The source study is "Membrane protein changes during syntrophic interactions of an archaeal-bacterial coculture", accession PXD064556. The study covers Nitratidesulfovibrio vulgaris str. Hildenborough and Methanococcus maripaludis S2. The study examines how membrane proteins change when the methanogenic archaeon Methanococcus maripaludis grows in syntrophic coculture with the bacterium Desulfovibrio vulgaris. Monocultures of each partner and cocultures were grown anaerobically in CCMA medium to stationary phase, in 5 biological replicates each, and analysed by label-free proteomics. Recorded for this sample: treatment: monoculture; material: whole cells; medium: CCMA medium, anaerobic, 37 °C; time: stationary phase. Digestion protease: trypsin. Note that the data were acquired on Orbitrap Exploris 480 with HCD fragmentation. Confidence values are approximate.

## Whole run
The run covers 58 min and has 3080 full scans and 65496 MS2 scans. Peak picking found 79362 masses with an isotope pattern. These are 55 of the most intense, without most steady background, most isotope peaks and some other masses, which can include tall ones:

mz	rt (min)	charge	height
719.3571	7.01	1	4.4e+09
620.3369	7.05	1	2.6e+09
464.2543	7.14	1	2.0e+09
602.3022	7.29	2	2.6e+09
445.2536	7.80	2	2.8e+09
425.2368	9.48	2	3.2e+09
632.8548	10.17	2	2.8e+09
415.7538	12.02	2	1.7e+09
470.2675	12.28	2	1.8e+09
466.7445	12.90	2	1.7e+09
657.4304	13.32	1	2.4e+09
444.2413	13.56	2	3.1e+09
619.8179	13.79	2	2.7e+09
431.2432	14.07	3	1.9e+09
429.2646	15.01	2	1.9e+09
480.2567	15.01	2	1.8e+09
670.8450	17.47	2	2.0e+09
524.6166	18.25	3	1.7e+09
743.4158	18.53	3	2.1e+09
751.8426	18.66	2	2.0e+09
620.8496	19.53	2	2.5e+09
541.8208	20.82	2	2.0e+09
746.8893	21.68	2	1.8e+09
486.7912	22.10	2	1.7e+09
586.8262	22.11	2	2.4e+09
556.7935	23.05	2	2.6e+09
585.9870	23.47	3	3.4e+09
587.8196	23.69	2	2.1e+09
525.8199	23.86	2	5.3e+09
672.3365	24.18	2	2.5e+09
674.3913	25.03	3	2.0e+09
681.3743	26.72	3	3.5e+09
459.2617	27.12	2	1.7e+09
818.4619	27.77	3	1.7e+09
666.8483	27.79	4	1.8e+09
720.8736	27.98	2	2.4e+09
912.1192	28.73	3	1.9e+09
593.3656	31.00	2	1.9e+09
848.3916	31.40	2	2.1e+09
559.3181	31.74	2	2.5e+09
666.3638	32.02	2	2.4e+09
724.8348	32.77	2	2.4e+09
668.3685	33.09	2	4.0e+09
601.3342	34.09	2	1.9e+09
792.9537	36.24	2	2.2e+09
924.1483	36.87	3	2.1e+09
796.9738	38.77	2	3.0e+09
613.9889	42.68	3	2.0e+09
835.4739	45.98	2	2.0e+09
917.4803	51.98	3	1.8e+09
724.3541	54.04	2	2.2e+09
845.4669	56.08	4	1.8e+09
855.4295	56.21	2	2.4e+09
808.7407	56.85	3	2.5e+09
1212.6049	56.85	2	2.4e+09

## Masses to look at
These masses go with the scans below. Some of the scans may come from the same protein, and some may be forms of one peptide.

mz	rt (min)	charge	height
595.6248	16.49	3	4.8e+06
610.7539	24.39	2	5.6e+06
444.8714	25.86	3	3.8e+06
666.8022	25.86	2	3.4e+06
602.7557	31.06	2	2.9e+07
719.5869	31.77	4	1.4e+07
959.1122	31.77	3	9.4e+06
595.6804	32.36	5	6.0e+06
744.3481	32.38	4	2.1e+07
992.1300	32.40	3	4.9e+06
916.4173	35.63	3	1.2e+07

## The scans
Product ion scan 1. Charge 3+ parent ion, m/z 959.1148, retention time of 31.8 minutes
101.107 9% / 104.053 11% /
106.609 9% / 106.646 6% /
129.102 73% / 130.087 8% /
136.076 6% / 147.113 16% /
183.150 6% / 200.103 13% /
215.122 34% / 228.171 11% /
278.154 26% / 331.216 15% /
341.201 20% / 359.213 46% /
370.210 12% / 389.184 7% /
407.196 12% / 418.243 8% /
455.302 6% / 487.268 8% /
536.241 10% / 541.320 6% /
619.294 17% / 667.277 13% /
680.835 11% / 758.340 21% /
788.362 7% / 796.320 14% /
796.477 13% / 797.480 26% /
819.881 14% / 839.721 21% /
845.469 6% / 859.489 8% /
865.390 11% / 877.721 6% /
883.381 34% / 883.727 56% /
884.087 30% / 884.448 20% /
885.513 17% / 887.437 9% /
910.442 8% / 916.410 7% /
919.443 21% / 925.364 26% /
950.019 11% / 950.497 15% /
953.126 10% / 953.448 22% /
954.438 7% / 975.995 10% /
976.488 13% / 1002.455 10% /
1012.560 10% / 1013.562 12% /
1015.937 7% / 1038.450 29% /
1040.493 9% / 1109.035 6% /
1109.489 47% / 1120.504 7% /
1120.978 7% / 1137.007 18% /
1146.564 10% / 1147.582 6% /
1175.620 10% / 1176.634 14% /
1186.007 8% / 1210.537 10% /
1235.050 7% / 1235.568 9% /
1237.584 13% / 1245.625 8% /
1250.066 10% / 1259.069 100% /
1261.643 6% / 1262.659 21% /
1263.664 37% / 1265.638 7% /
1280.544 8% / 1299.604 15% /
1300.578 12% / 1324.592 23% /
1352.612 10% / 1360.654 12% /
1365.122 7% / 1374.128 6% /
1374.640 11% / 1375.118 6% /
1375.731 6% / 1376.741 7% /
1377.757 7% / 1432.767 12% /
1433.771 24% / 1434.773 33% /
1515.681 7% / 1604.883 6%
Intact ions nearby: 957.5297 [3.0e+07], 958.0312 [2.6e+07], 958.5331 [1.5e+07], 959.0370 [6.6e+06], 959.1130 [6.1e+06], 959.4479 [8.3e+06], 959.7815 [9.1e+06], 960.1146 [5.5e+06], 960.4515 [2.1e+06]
Matched peaks:
ion	m/z
y1 +K	147.113
y2 +M	278.154
y3 +E	407.196
y4 +E	536.241
y5 +M	667.277
y6 +E	796.320
y7 +E	925.364
y8 +L	1038.450
y9 +A	1109.489
y10 +K	1237.584
y10++	619.294
y11 +D	1352.612
y12 +Y	1515.681
y12++	758.340
y14++ +VD	865.390
y17++ +GED	1015.937
y20++ +GGK	1137.007
y21++ +F	1210.537
y22++ +P	1259.069
y23++ +M	1324.592
y24++ +V	1374.128
y24+++	916.410
b2 +KV	228.171
b3 +M	359.213
b8	845.469
b11 +GED	1146.564
b12 +V	1245.625
b13 +D	1360.654
b13++	680.835
b15++ +YD	819.881
b17++ +KA	919.443
b18++ +L	975.995
b23++	1299.604
b24++ +M	1365.122
y1-H2O	129.102
y1-NH3	130.087
y3-H2O	389.184
y22-H2O++	1250.066
b3-H2O	341.201
b17-H2O++	910.442
a1	101.107
a3	331.216
precursor-NH3+++	953.448
int. PFGGK	487.268
immonium M	104.053
immonium Y	136.076
b18++ 13C	976.488
y24++ 13C	1374.640
Best match: KVMPFGGKGEDVDYDKALEEMEEMK, confident, 99%

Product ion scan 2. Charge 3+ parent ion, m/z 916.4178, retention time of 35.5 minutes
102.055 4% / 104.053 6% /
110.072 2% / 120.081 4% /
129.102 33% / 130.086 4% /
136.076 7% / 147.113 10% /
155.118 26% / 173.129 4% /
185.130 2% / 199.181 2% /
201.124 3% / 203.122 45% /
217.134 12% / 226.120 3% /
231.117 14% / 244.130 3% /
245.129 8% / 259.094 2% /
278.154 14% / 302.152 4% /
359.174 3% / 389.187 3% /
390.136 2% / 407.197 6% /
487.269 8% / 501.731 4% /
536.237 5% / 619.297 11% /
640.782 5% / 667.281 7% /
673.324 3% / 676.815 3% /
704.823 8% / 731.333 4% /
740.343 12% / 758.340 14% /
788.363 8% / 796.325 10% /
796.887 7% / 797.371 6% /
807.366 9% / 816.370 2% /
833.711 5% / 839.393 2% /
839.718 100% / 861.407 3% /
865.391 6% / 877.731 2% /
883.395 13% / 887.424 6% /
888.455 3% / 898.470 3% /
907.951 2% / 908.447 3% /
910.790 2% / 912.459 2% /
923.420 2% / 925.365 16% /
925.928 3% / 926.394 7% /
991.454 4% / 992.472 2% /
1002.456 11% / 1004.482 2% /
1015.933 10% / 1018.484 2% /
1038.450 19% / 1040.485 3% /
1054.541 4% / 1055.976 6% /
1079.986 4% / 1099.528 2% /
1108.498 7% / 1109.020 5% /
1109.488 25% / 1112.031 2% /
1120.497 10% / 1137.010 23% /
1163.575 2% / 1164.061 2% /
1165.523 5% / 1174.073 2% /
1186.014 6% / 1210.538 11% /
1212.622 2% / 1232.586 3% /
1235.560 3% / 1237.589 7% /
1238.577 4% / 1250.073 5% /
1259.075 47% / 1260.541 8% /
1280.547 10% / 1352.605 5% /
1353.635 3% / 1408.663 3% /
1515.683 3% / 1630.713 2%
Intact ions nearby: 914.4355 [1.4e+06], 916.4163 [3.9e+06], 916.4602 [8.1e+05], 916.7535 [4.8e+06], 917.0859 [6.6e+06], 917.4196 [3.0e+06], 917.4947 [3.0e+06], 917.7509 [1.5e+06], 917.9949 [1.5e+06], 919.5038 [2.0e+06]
Against scan 1, the neutral mass is about 128.09 Da lighter. Shared peaks include that scan's y11, y12, y12++, y14++, y17++, y20++, y21++ and y22++. Shifted by that mass, divided by the ion's charge: that scan's b3 to 231.117 (b2 here), b11 to 1018.484 (b10 here), b13 to 1232.586 (b12 here), b23++ to 1235.560 (b22++ here).
Matched peaks:
ion	m/z
y1 +K	147.113
y2 +M	278.154
y3 +E	407.197
y4 +E	536.237
y5 +M	667.281
y6 +E	796.325
y7 +E	925.365
y8 +L	1038.450
y9 +A	1109.488
y10 +K	1237.589
y10++	619.297
y11 +D	1352.605
y11++	676.815
y12 +Y	1515.683
y12++	758.340
y13 +D	1630.713
y14++ +V	865.391
y17++ +GED	1015.933
y18++ +K	1079.986
y19++ +G	1108.498
y20++ +G	1137.010
y21++ +F	1210.538
y21+++	807.366
y22++ +P	1259.075
y22+++	839.718
y23+++ +M	883.395
b2 +VM	231.117
b10	1018.484
b12 +VD	1232.586
b22++	1235.560
y1-H2O	129.102
y1-NH3	130.086
y3-H2O	389.187
y22-H2O++	1250.073
b11-H2O	1099.528
a2	203.122
int. AL	185.130
int. PF-CO	217.134
int. DK	244.130
int. PF	245.129
int. EE	259.094
int. PFG	302.152
int. PFGG	359.174
int. EEM	390.136
int. PFGGK	487.269
immonium E	102.055
immonium M	104.053
immonium F	120.081
immonium Y	136.076
Best match: VMPFGGKGEDVDYDKALEEMEEMK, confident, 99%

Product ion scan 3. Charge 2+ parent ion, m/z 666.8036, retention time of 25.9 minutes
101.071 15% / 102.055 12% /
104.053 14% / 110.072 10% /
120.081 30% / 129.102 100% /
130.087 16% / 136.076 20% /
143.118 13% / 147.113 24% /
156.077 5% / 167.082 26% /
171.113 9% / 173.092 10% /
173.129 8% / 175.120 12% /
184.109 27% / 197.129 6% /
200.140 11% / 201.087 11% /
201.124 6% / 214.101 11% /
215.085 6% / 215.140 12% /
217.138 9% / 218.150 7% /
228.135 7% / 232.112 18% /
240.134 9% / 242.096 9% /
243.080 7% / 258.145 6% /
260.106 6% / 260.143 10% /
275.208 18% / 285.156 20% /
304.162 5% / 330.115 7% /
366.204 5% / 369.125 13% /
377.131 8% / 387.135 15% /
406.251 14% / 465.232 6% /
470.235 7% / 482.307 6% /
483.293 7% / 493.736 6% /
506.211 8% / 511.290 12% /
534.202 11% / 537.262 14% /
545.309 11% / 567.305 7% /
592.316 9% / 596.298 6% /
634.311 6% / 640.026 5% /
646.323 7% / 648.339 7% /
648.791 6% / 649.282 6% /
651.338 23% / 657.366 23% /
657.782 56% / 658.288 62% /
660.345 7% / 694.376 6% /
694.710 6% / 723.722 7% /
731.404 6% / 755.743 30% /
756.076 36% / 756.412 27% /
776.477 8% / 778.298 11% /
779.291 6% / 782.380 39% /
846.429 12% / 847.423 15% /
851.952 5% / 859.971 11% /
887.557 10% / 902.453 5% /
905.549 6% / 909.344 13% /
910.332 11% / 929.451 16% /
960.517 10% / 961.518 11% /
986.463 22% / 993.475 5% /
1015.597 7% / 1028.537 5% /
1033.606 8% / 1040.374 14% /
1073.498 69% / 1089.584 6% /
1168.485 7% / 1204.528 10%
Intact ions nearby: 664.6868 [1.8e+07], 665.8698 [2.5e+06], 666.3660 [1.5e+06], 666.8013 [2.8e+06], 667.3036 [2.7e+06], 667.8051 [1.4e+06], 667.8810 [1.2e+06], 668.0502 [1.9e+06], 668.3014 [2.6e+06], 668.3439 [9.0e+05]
Matched peaks:
ion	m/z
y1 +K	147.113
y2 +K	275.208
y3 +M	406.251
y5 +NM	651.338
y6 +M	782.380
y7 +F	929.451
y7++	465.232
y8 +G	986.463
y8++	493.736
y9 +S	1073.498
y10 +M	1204.528
b2 +QM	260.106
y1-H2O	129.102
y1-NH3	130.087
y5-NH3	634.311
b2-H2O	242.096
b2-NH3	243.080
b3-NH3	330.115
b4-NH3	387.135
b5-NH3	534.202
b7-H2O	778.298
b7-NH3	779.291
b8-H2O	909.344
b8-NH3	910.332
b9-H2O	1040.374
b10-H2O	1168.485
a1	101.071
a2	232.112
precursor-NH3++	658.288
int. MNM	377.131
immonium M	104.053
immonium F	120.081
Best match: QMSGFMNMMKK, confident, 99%

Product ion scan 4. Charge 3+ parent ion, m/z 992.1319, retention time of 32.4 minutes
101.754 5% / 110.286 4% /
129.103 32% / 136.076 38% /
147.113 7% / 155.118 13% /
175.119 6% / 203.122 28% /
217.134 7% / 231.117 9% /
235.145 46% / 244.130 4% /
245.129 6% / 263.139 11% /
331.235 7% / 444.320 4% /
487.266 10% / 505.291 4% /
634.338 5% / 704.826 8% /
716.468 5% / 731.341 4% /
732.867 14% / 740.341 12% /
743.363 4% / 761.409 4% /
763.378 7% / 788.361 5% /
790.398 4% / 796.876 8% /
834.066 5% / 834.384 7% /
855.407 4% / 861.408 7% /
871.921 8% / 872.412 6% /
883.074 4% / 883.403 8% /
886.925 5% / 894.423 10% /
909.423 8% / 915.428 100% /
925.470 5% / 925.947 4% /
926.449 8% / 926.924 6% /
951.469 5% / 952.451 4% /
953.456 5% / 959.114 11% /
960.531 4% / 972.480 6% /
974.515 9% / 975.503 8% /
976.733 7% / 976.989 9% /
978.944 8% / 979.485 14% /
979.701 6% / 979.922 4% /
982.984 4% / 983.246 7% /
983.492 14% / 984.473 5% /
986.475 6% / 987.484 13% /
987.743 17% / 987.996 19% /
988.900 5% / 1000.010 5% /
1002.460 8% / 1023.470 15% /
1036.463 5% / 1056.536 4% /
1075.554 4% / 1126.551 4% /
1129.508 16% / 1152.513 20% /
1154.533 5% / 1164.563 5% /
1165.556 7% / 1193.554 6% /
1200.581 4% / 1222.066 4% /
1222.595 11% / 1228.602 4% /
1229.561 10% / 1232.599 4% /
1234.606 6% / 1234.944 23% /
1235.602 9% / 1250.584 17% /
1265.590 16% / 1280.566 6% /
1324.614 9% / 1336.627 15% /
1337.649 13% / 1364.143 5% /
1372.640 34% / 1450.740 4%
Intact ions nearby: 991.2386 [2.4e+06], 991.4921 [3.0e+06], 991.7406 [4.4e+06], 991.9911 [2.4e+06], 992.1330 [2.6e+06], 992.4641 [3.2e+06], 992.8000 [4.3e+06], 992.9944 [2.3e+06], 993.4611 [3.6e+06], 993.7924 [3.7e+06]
Relative to scan 2, this peptide measures about 227.14 Da heavier. The peaks in common include that scan's b2. Shifted by that mass: that scan's y2 to 505.291 (y4 here), y3 to 634.338 (y5 here), y4 to 763.378 (y6 here), y5 to 894.423 (y7 here), y6 to 1023.470 (y8 here).
Matched peaks:
ion	m/z
y1 +R	175.119
y4 +MKA	505.291
y5 +E	634.338
y6 +E	763.378
y7 +M	894.423
y8 +E	1023.470
y9 +E	1152.513
y10 +L	1265.590
y11 +A	1336.627
y12++ +K	732.867
y14++ +YD	871.921
y16++ +VD	978.944
y17++ +D	1036.463
y19++ +GE	1129.508
y20++ +K	1193.554
y21++ +G	1222.066
y22++ +G	1250.584
y23+++ +F	883.074
y24++ +P	1372.640
y24+++	915.428
y25+++ +M	959.114
b2 +VM	231.117
b16++	855.407
y24-NH3++	1364.143
a2	203.122
precursor-NH3+++	986.475
int. PFGGK	487.266
immonium Y	136.076
y23+++ 13C	883.403
Best match: VMPFGGKGEDVDYDKALEEMEEMKAR, confident, 99%

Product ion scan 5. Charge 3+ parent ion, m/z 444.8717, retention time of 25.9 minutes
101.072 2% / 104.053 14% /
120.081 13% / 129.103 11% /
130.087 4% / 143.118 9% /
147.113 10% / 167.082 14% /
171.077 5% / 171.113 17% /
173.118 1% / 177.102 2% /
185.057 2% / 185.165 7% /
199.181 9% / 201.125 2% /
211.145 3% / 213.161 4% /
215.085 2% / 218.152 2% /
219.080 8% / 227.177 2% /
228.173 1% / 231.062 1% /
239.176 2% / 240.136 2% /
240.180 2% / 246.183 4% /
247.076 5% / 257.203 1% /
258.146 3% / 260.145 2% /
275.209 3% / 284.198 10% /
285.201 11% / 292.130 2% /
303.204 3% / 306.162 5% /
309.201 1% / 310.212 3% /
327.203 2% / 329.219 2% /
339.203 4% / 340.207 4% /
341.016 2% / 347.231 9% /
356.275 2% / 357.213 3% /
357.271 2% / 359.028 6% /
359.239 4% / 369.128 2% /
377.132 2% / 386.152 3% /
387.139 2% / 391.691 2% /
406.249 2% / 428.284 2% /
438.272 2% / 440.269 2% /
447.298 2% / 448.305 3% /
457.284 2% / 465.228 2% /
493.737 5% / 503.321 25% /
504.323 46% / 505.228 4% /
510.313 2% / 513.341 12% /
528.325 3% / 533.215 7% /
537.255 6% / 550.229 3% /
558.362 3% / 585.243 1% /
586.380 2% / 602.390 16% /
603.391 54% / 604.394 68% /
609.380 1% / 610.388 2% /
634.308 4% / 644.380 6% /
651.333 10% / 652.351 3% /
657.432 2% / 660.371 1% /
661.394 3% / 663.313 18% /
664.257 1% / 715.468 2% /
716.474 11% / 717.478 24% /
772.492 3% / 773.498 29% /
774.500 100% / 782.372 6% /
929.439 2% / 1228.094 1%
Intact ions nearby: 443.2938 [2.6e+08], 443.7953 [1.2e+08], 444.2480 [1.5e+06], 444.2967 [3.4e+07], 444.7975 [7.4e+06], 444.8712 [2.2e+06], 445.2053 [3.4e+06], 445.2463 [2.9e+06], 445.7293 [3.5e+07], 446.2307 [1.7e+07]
Same neutral mass as scan 3, in a different charge state and at about the same time. Recurring here: scan 3's y1, y2, y3, y5, y6, y7, y7++ and y8++.
Matched peaks:
ion	m/z
y1 +K	147.113
y2 +K	275.209
y3 +M	406.249
y5 +NM	651.333
y6 +M	782.372
y6++	391.691
y7 +F	929.439
y7++	465.228
y8++ +G	493.737
y9++ +S	537.255
y1-H2O	129.103
y1-NH3	130.087
y5-NH3	634.308
b4-H2O	386.152
b4-NH3	387.139
b5-H2O	533.215
b6-H2O	664.257
b10-NH3++	585.243
a1	101.072
immonium M	104.053
immonium F	120.081
Best match: QMSGFMNMMKK, fairly confident, 90%
Looks chimeric with: LGIVGVTVK (2+), giving b2 171.113, y2 246.183, b3 284.198, y3 347.231, y5 503.321, y6 602.390, y7 715.468, y8 772.492

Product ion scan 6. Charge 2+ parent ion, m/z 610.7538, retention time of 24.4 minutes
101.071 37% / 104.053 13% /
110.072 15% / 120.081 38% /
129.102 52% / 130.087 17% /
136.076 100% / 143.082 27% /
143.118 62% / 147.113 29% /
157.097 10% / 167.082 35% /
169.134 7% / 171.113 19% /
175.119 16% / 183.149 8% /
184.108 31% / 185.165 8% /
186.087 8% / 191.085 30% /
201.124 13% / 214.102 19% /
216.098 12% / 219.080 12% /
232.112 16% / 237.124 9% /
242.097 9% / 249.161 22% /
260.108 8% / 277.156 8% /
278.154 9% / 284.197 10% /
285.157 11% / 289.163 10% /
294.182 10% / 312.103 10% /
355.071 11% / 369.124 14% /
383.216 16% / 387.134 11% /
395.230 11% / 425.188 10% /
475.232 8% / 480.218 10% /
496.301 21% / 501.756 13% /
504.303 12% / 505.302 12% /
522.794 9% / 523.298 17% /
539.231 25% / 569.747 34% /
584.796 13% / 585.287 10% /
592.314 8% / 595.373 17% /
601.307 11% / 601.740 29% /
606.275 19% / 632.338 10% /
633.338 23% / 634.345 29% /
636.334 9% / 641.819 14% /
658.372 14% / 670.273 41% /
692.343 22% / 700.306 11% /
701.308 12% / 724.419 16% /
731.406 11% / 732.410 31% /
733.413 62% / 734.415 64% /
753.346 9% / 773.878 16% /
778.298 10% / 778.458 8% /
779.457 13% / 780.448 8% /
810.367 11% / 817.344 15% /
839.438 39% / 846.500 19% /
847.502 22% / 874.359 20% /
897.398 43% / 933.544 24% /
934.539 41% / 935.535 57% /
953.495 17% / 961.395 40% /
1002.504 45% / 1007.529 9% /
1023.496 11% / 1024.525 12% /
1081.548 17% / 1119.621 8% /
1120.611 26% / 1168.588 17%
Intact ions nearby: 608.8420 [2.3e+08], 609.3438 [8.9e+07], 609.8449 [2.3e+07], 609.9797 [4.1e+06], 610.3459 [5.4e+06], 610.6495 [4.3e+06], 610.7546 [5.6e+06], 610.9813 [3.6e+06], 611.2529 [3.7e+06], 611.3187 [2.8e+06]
Relative to scan 3, the neutral mass is about 112.10 Da lighter. Shared peaks include that scan's b2 and y1. Shifted by that mass: scan 3's y5 to 539.231 (y4 here), y6 to 670.273 (y5 here), y7 to 817.344 (y6 here), y8 to 874.359 (y7 here), y9 to 961.395 (y8 here).
Matched peaks:
ion	m/z
y1 +K	147.113
y2 +M	278.154
y3 +M(+15.99)	425.188
y4 +N	539.231
y5 +M	670.273
y6 +F	817.344
y7 +G	874.359
y8 +S	961.395
b2 +QM	260.108
y1-H2O	129.102
y1-NH3	130.087
y4-CH4SO	475.232
y5-CH4SO	606.275
y6-CH4SO	753.346
y7-CH4SO	810.367
y8-CH4SO	897.398
b2-H2O	242.097
b4-NH3	387.134
b7-H2O	778.298
a1	101.071
a2	232.112
precursor-H2O++	601.740
immonium M	104.053
immonium F	120.081
Best match: QMSGFMNM(+15.99)MK, fairly confident, 90%; alternatively QMSGFMNMM(+15.99)K, doubtful, 5%
Looks chimeric with: GIIYTNSGASDDKITFK (3+), giving b2 171.113, b3 284.197, y2 294.182, y3 395.230, y8 953.495, y10 1081.548, y11 1168.588

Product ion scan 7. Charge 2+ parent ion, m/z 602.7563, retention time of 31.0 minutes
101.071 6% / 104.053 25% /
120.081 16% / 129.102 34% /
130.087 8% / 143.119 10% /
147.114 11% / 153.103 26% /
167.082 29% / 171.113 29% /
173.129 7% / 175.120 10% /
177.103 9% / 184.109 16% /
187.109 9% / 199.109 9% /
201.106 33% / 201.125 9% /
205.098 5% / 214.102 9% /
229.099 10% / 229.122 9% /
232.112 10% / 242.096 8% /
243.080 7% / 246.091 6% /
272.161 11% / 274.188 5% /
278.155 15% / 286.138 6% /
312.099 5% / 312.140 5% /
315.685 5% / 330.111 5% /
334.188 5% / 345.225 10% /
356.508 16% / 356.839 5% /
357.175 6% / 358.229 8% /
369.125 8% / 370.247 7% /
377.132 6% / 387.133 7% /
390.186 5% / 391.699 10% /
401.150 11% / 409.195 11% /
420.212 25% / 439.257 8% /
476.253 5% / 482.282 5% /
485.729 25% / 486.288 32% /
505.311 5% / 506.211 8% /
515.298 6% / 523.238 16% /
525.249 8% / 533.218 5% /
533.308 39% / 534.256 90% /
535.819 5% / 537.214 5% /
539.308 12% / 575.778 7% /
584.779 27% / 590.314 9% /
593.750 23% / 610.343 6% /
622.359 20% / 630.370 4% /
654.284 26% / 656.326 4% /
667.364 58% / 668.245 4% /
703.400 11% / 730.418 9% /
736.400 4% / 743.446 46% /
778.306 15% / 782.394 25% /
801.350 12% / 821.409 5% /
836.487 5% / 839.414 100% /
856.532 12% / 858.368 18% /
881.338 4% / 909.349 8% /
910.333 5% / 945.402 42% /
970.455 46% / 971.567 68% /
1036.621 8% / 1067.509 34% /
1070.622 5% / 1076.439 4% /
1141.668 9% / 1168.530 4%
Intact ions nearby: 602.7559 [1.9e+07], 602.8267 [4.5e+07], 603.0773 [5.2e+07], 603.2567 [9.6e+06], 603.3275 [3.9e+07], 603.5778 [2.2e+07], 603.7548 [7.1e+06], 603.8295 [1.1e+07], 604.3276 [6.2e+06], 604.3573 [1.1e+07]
Compared with scan 6, this peptide measures about 15.99 Da lighter. The peaks in common include scan 6's y1 and y2. Moved by the same mass: that scan's y3 to 409.195, y4 to 523.238, y5 to 654.284, y6 to 801.350, y7 to 858.368.
Matched peaks:
ion	m/z
y1 +K	147.114
y2 +M	278.155
y3 +M	409.195
y4 +N	523.238
y5 +M	654.284
y6 +F	801.350
y7 +G	858.368
y8 +S	945.402
y9 +M	1076.439
y1-H2O	129.102
y1-NH3	130.087
y4-NH3	506.211
b2-H2O	242.096
b2-NH3	243.080
b3-NH3	330.111
b4-NH3	387.133
b5-H2O	533.218
b7-H2O	778.306
b8-H2O	909.349
b8-NH3	910.333
a1	101.071
a2	232.112
precursor-H2O++	593.750
int. MNM	377.132
immonium M	104.053
immonium F	120.081
Best match: QMSGFMNMMK, confident, 99%

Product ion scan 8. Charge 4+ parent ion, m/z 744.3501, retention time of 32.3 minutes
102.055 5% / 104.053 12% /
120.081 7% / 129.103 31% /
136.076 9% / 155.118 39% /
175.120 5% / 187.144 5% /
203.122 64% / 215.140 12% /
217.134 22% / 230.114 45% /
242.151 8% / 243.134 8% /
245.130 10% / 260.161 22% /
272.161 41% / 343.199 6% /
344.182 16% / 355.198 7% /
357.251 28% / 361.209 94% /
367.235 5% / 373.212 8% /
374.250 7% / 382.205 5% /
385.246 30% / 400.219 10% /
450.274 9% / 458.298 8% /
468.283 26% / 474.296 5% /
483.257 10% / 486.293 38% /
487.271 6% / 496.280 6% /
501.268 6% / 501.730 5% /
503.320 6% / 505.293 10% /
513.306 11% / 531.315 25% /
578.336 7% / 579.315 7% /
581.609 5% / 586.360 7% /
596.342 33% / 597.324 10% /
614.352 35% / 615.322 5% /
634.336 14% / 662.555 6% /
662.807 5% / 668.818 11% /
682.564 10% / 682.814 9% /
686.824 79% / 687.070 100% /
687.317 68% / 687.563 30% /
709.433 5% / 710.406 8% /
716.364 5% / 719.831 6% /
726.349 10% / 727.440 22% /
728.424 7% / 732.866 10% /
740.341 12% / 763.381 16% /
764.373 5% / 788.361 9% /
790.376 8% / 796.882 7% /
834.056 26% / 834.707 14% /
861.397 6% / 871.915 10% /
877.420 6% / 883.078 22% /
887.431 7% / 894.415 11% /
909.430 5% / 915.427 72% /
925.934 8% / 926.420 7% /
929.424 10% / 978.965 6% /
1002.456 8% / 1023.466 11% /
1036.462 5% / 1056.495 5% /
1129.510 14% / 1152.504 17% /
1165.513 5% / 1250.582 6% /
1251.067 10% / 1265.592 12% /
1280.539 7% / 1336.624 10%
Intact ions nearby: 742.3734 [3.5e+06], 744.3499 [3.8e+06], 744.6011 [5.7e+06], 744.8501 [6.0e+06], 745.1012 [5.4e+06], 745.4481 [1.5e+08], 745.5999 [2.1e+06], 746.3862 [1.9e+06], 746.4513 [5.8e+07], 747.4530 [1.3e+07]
The same neutral mass as scan 4, at another charge and at about the same time. The peaks in common include scan 4's y12++, y14++, y16++, y17++, y19++, y22++, y23+++ and y24+++.
Matched peaks:
ion	m/z
y1 +R	175.120
y3 +KA	374.250
y4 +M	505.293
y5 +E	634.336
y6 +E	763.381
y7 +M	894.415
y8 +E	1023.466
y9 +E	1152.504
y10 +L	1265.592
y11 +A	1336.624
y11++	668.818
y12++ +K	732.866
y13++ +D	790.376
y14++ +Y	871.915
y14+++	581.609
y15++ +D	929.424
y16++ +V	978.965
y17++ +D	1036.462
y19++ +GE	1129.510
y22++ +GGK	1250.582
y22+++	834.056
y23+++ +F	883.078
y23++++	662.555
y24+++ +P	915.427
y24++++	686.824
a2	203.122
int. PFGGK	487.271
immonium E	102.055
immonium M	104.053
immonium F	120.081
immonium Y	136.076
y23++++ 13C	662.807
y24++++ 13C	687.070
y24++++ 13C2	687.317
y24++++ 13C3	687.563
Best match: VMPFGGKGEDVDYDKALEEMEEMKAR, confident, 99%

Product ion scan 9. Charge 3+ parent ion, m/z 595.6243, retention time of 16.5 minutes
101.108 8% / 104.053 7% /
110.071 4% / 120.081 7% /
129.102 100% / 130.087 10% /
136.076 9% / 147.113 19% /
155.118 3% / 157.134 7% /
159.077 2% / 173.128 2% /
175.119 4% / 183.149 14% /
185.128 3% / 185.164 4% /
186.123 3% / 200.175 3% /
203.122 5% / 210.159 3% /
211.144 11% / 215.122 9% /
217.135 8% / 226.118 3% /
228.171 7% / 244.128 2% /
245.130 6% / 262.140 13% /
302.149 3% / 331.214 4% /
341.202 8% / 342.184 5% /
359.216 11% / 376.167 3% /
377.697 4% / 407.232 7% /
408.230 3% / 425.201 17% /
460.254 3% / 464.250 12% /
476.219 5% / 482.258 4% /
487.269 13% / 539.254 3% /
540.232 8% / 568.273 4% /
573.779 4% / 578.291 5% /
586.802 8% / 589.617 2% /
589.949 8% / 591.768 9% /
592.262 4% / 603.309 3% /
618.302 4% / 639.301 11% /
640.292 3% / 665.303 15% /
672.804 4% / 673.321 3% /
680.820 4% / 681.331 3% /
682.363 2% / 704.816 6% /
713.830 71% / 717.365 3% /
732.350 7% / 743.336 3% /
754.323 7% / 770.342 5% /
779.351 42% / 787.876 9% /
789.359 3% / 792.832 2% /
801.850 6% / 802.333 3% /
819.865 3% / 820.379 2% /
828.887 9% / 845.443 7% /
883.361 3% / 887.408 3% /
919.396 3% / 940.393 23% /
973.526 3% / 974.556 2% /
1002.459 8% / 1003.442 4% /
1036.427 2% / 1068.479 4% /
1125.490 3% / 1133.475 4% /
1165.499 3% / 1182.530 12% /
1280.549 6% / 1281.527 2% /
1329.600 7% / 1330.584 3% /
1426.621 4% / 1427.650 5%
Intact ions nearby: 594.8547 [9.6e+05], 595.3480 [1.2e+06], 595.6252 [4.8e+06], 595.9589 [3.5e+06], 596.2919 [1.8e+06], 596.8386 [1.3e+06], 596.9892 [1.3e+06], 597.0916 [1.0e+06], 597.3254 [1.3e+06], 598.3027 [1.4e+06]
Compared with scan 1, the neutral mass is about 1090.47 Da lighter. Recurring here: that scan's b2, b3, b13++, b15++ and y1. Shifted by that mass, divided by the ion's charge: that scan's y11 to 262.140 (y2 here), y12 to 425.201 (y3 here), y20++ to 591.768 (y11++ here), y21++ to 665.303 (y12++ here), y22++ to 713.830 (y13++ here).
Matched peaks:
ion	m/z
y1 +K	147.113
y2 +D	262.140
y3 +Y	425.201
y4 +D	540.232
y5 +V	639.301
y6 +D	754.323
y7 +E	883.361
y8 +G	940.393
y9 +K	1068.479
y10 +G	1125.490
y11 +G	1182.530
y11++	591.768
y12 +F	1329.600
y12++	665.303
y13 +P	1426.621
y13++	713.830
y13+++	476.219
y14++ +M	779.351
y15++ +V	828.887
b2 +KV	228.171
b3 +M	359.216
b7	717.365
b11++	573.779
b13++ +VD	680.820
b15++ +YD	819.865
y1-H2O	129.102
y1-NH3	130.087
y2-H2O	244.128
y11-NH3	1165.499
y13-H2O++	704.816
y14-H2O++	770.342
y15-NH3++	820.379
b2-H2O	210.159
b2-NH3	211.144
b3-H2O	341.202
b3-NH3	342.184
a1	101.108
a2	200.175
a3	331.214
precursor-H2O+++	589.617
precursor-NH3+++	589.949
int. GK	186.123
int. PF-CO	217.135
int. PF	245.130
int. PFG	302.149
int. MPF	376.167
int. PFGGK	487.269
immonium M	104.053
immonium F	120.081
immonium Y	136.076
Best match: KVMPFGGKGEDVDYDK, confident, 99%

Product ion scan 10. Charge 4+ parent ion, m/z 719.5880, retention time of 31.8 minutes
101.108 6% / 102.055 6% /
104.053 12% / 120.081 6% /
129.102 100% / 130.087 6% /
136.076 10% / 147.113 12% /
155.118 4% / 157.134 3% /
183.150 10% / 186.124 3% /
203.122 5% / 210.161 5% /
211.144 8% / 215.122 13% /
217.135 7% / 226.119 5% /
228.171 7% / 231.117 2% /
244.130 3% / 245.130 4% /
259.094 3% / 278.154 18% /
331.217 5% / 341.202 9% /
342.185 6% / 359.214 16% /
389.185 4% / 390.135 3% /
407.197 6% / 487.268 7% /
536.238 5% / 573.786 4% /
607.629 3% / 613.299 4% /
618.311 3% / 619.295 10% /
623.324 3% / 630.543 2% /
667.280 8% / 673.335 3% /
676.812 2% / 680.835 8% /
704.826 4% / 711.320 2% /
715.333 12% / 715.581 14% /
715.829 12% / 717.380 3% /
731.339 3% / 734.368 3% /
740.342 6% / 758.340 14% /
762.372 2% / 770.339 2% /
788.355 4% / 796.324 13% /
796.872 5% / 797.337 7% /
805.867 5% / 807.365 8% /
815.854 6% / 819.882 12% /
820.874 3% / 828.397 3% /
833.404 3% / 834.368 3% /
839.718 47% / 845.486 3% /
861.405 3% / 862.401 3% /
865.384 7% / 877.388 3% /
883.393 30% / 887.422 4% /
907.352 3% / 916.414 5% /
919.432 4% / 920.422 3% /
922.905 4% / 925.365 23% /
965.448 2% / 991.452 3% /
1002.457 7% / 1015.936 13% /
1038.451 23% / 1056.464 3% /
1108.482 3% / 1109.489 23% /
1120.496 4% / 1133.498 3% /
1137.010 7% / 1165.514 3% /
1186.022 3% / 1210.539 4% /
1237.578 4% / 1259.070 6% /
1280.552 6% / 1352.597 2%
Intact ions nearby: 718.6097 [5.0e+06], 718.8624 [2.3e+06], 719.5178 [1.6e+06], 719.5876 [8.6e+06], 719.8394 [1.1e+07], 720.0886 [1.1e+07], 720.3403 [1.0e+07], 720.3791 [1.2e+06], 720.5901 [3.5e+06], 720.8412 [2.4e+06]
Same neutral mass as scan 1, in a different charge state and at about the same time. Shared peaks include scan 1's y11, y12++, y14++, y17++, y20++, y21++, y22++ and y24+++.
Matched peaks:
ion	m/z
y1 +K	147.113
y2 +M	278.154
y3 +E	407.197
y4 +E	536.238
y5 +M	667.280
y6 +E	796.324
y7 +E	925.365
y8 +L	1038.451
y9 +A	1109.489
y10 +K	1237.578
y10++	619.295
y11 +D	1352.597
y11++	676.812
y12++ +Y	758.340
y13++ +D	815.854
y14++ +V	865.384
y15++ +D	922.905
y17++ +GE	1015.936
y19++ +GK	1108.482
y20++ +G	1137.010
y21++ +F	1210.539
y21+++	807.365
y22++ +P	1259.070
y22+++	839.718
y23+++ +M	883.393
y24+++ +V	916.414
b2 +KV	228.171
b3 +M	359.214
b7	717.380
b11++	573.786
b12++ +V	623.324
b13++ +D	680.835
b14++ +Y	762.372
b15++ +D	819.882
b17+++ +KA	613.299
y1-H2O	129.102
y1-NH3	130.087
y3-H2O	389.185
y7-H2O	907.352
b2-H2O	210.161
b2-NH3	211.144
b3-H2O	341.202
b3-NH3	342.185
a1	101.108
a3	331.217
precursor-NH3++++	715.333
int. GK	186.124
int. VM-CO	203.122
int. PF-CO	217.135
int. VM	231.117
int. DK	244.130
int. PF	245.130
int. EE	259.094
int. EEM	390.135
int. PFGGK	487.268
immonium E	102.055
immonium M	104.053
immonium F	120.081
immonium Y	136.076
precursor-NH3++++ 13C	715.581
precursor-NH3++++ 13C2	715.829
Best match: KVMPFGGKGEDVDYDKALEEMEEMK, confident, 99%

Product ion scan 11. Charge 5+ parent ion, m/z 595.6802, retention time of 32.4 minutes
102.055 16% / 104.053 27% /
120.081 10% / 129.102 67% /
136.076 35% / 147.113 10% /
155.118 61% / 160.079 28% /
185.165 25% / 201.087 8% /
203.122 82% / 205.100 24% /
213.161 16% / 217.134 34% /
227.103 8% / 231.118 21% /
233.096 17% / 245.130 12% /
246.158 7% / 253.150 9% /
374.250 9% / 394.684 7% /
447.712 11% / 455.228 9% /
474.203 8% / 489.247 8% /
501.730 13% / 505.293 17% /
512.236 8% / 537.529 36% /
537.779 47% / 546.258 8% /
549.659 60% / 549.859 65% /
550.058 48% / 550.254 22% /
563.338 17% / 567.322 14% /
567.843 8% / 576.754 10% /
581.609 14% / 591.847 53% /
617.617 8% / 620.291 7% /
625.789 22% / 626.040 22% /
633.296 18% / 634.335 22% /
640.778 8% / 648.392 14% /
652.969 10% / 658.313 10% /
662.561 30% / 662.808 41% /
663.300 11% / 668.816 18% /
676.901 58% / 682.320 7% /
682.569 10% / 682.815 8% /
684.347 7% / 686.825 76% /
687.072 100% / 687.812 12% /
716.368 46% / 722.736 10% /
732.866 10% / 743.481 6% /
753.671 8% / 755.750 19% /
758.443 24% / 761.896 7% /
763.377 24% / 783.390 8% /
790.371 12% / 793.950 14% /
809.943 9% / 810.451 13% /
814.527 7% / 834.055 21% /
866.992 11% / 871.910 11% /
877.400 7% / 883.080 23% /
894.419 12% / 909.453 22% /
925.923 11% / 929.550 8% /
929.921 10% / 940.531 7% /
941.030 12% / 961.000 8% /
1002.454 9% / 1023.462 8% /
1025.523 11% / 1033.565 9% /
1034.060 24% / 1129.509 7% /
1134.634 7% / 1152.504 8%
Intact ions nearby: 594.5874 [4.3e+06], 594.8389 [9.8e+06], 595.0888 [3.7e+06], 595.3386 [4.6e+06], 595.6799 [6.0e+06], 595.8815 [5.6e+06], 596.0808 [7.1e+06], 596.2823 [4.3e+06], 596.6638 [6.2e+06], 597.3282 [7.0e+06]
The same neutral mass as scan 8, at another charge and at about the same time. Shared peaks include scan 8's y11++, y12++, y13++, y14++, y14+++, y19++, y22+++ and y23+++.
Matched peaks:
ion	m/z
y2 +AR	246.158
y3 +K	374.250
y4 +M	505.293
y4++	253.150
y5 +E	634.335
y6 +E	763.377
y7 +M	894.419
y7++	447.712
y8 +E	1023.462
y8++	512.236
y9 +E	1152.504
y9++	576.754
y10++ +L	633.296
y11++ +A	668.816
y12++ +K	732.866
y13++ +D	790.371
y14++ +Y	871.910
y14+++	581.609
y16+++ +VD	652.969
y19++ +GED	1129.509
y22+++ +GGK	834.055
y23+++ +F	883.080
y24^5 +P	549.659
b2 +VM	231.118
y7-NH3	877.400
a2	203.122
immonium E	102.055
immonium M	104.053
immonium F	120.081
immonium Y	136.076
y24^5 13C	549.859
y24^5 13C2	550.058
y24^5 13C3	550.254
Best match: VMPFGGKGEDVDYDKALEEMEEMKAR, confident, 99%

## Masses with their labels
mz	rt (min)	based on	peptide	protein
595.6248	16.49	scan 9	KVMPFGGKGEDVDYDK	arsA
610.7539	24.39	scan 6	QMSGFMNM(+15.99)MK (site uncertain)	arsA
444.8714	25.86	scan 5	QMSGFMNMMKK	arsA
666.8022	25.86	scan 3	QMSGFMNMMKK	arsA
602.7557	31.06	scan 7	QMSGFMNMMK	arsA
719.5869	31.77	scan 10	KVMPFGGKGEDVDYDKALEEMEEMK	arsA
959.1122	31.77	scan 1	KVMPFGGKGEDVDYDKALEEMEEMK	arsA
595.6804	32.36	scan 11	VMPFGGKGEDVDYDKALEEMEEMKAR	arsA
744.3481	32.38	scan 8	VMPFGGKGEDVDYDKALEEMEEMKAR	arsA
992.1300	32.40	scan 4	VMPFGGKGEDVDYDKALEEMEEMKAR	arsA
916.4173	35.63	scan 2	VMPFGGKGEDVDYDKALEEMEEMK	arsA

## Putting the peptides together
- Scans 1, 2, 3, 4, 5, 6, 7, 8, 9, 10 and 11: 6 peptides of Putative arsenical pump-driving ATPase (arsA, Q6M0V5). These scans cover residues 186-222 of its 345 residues.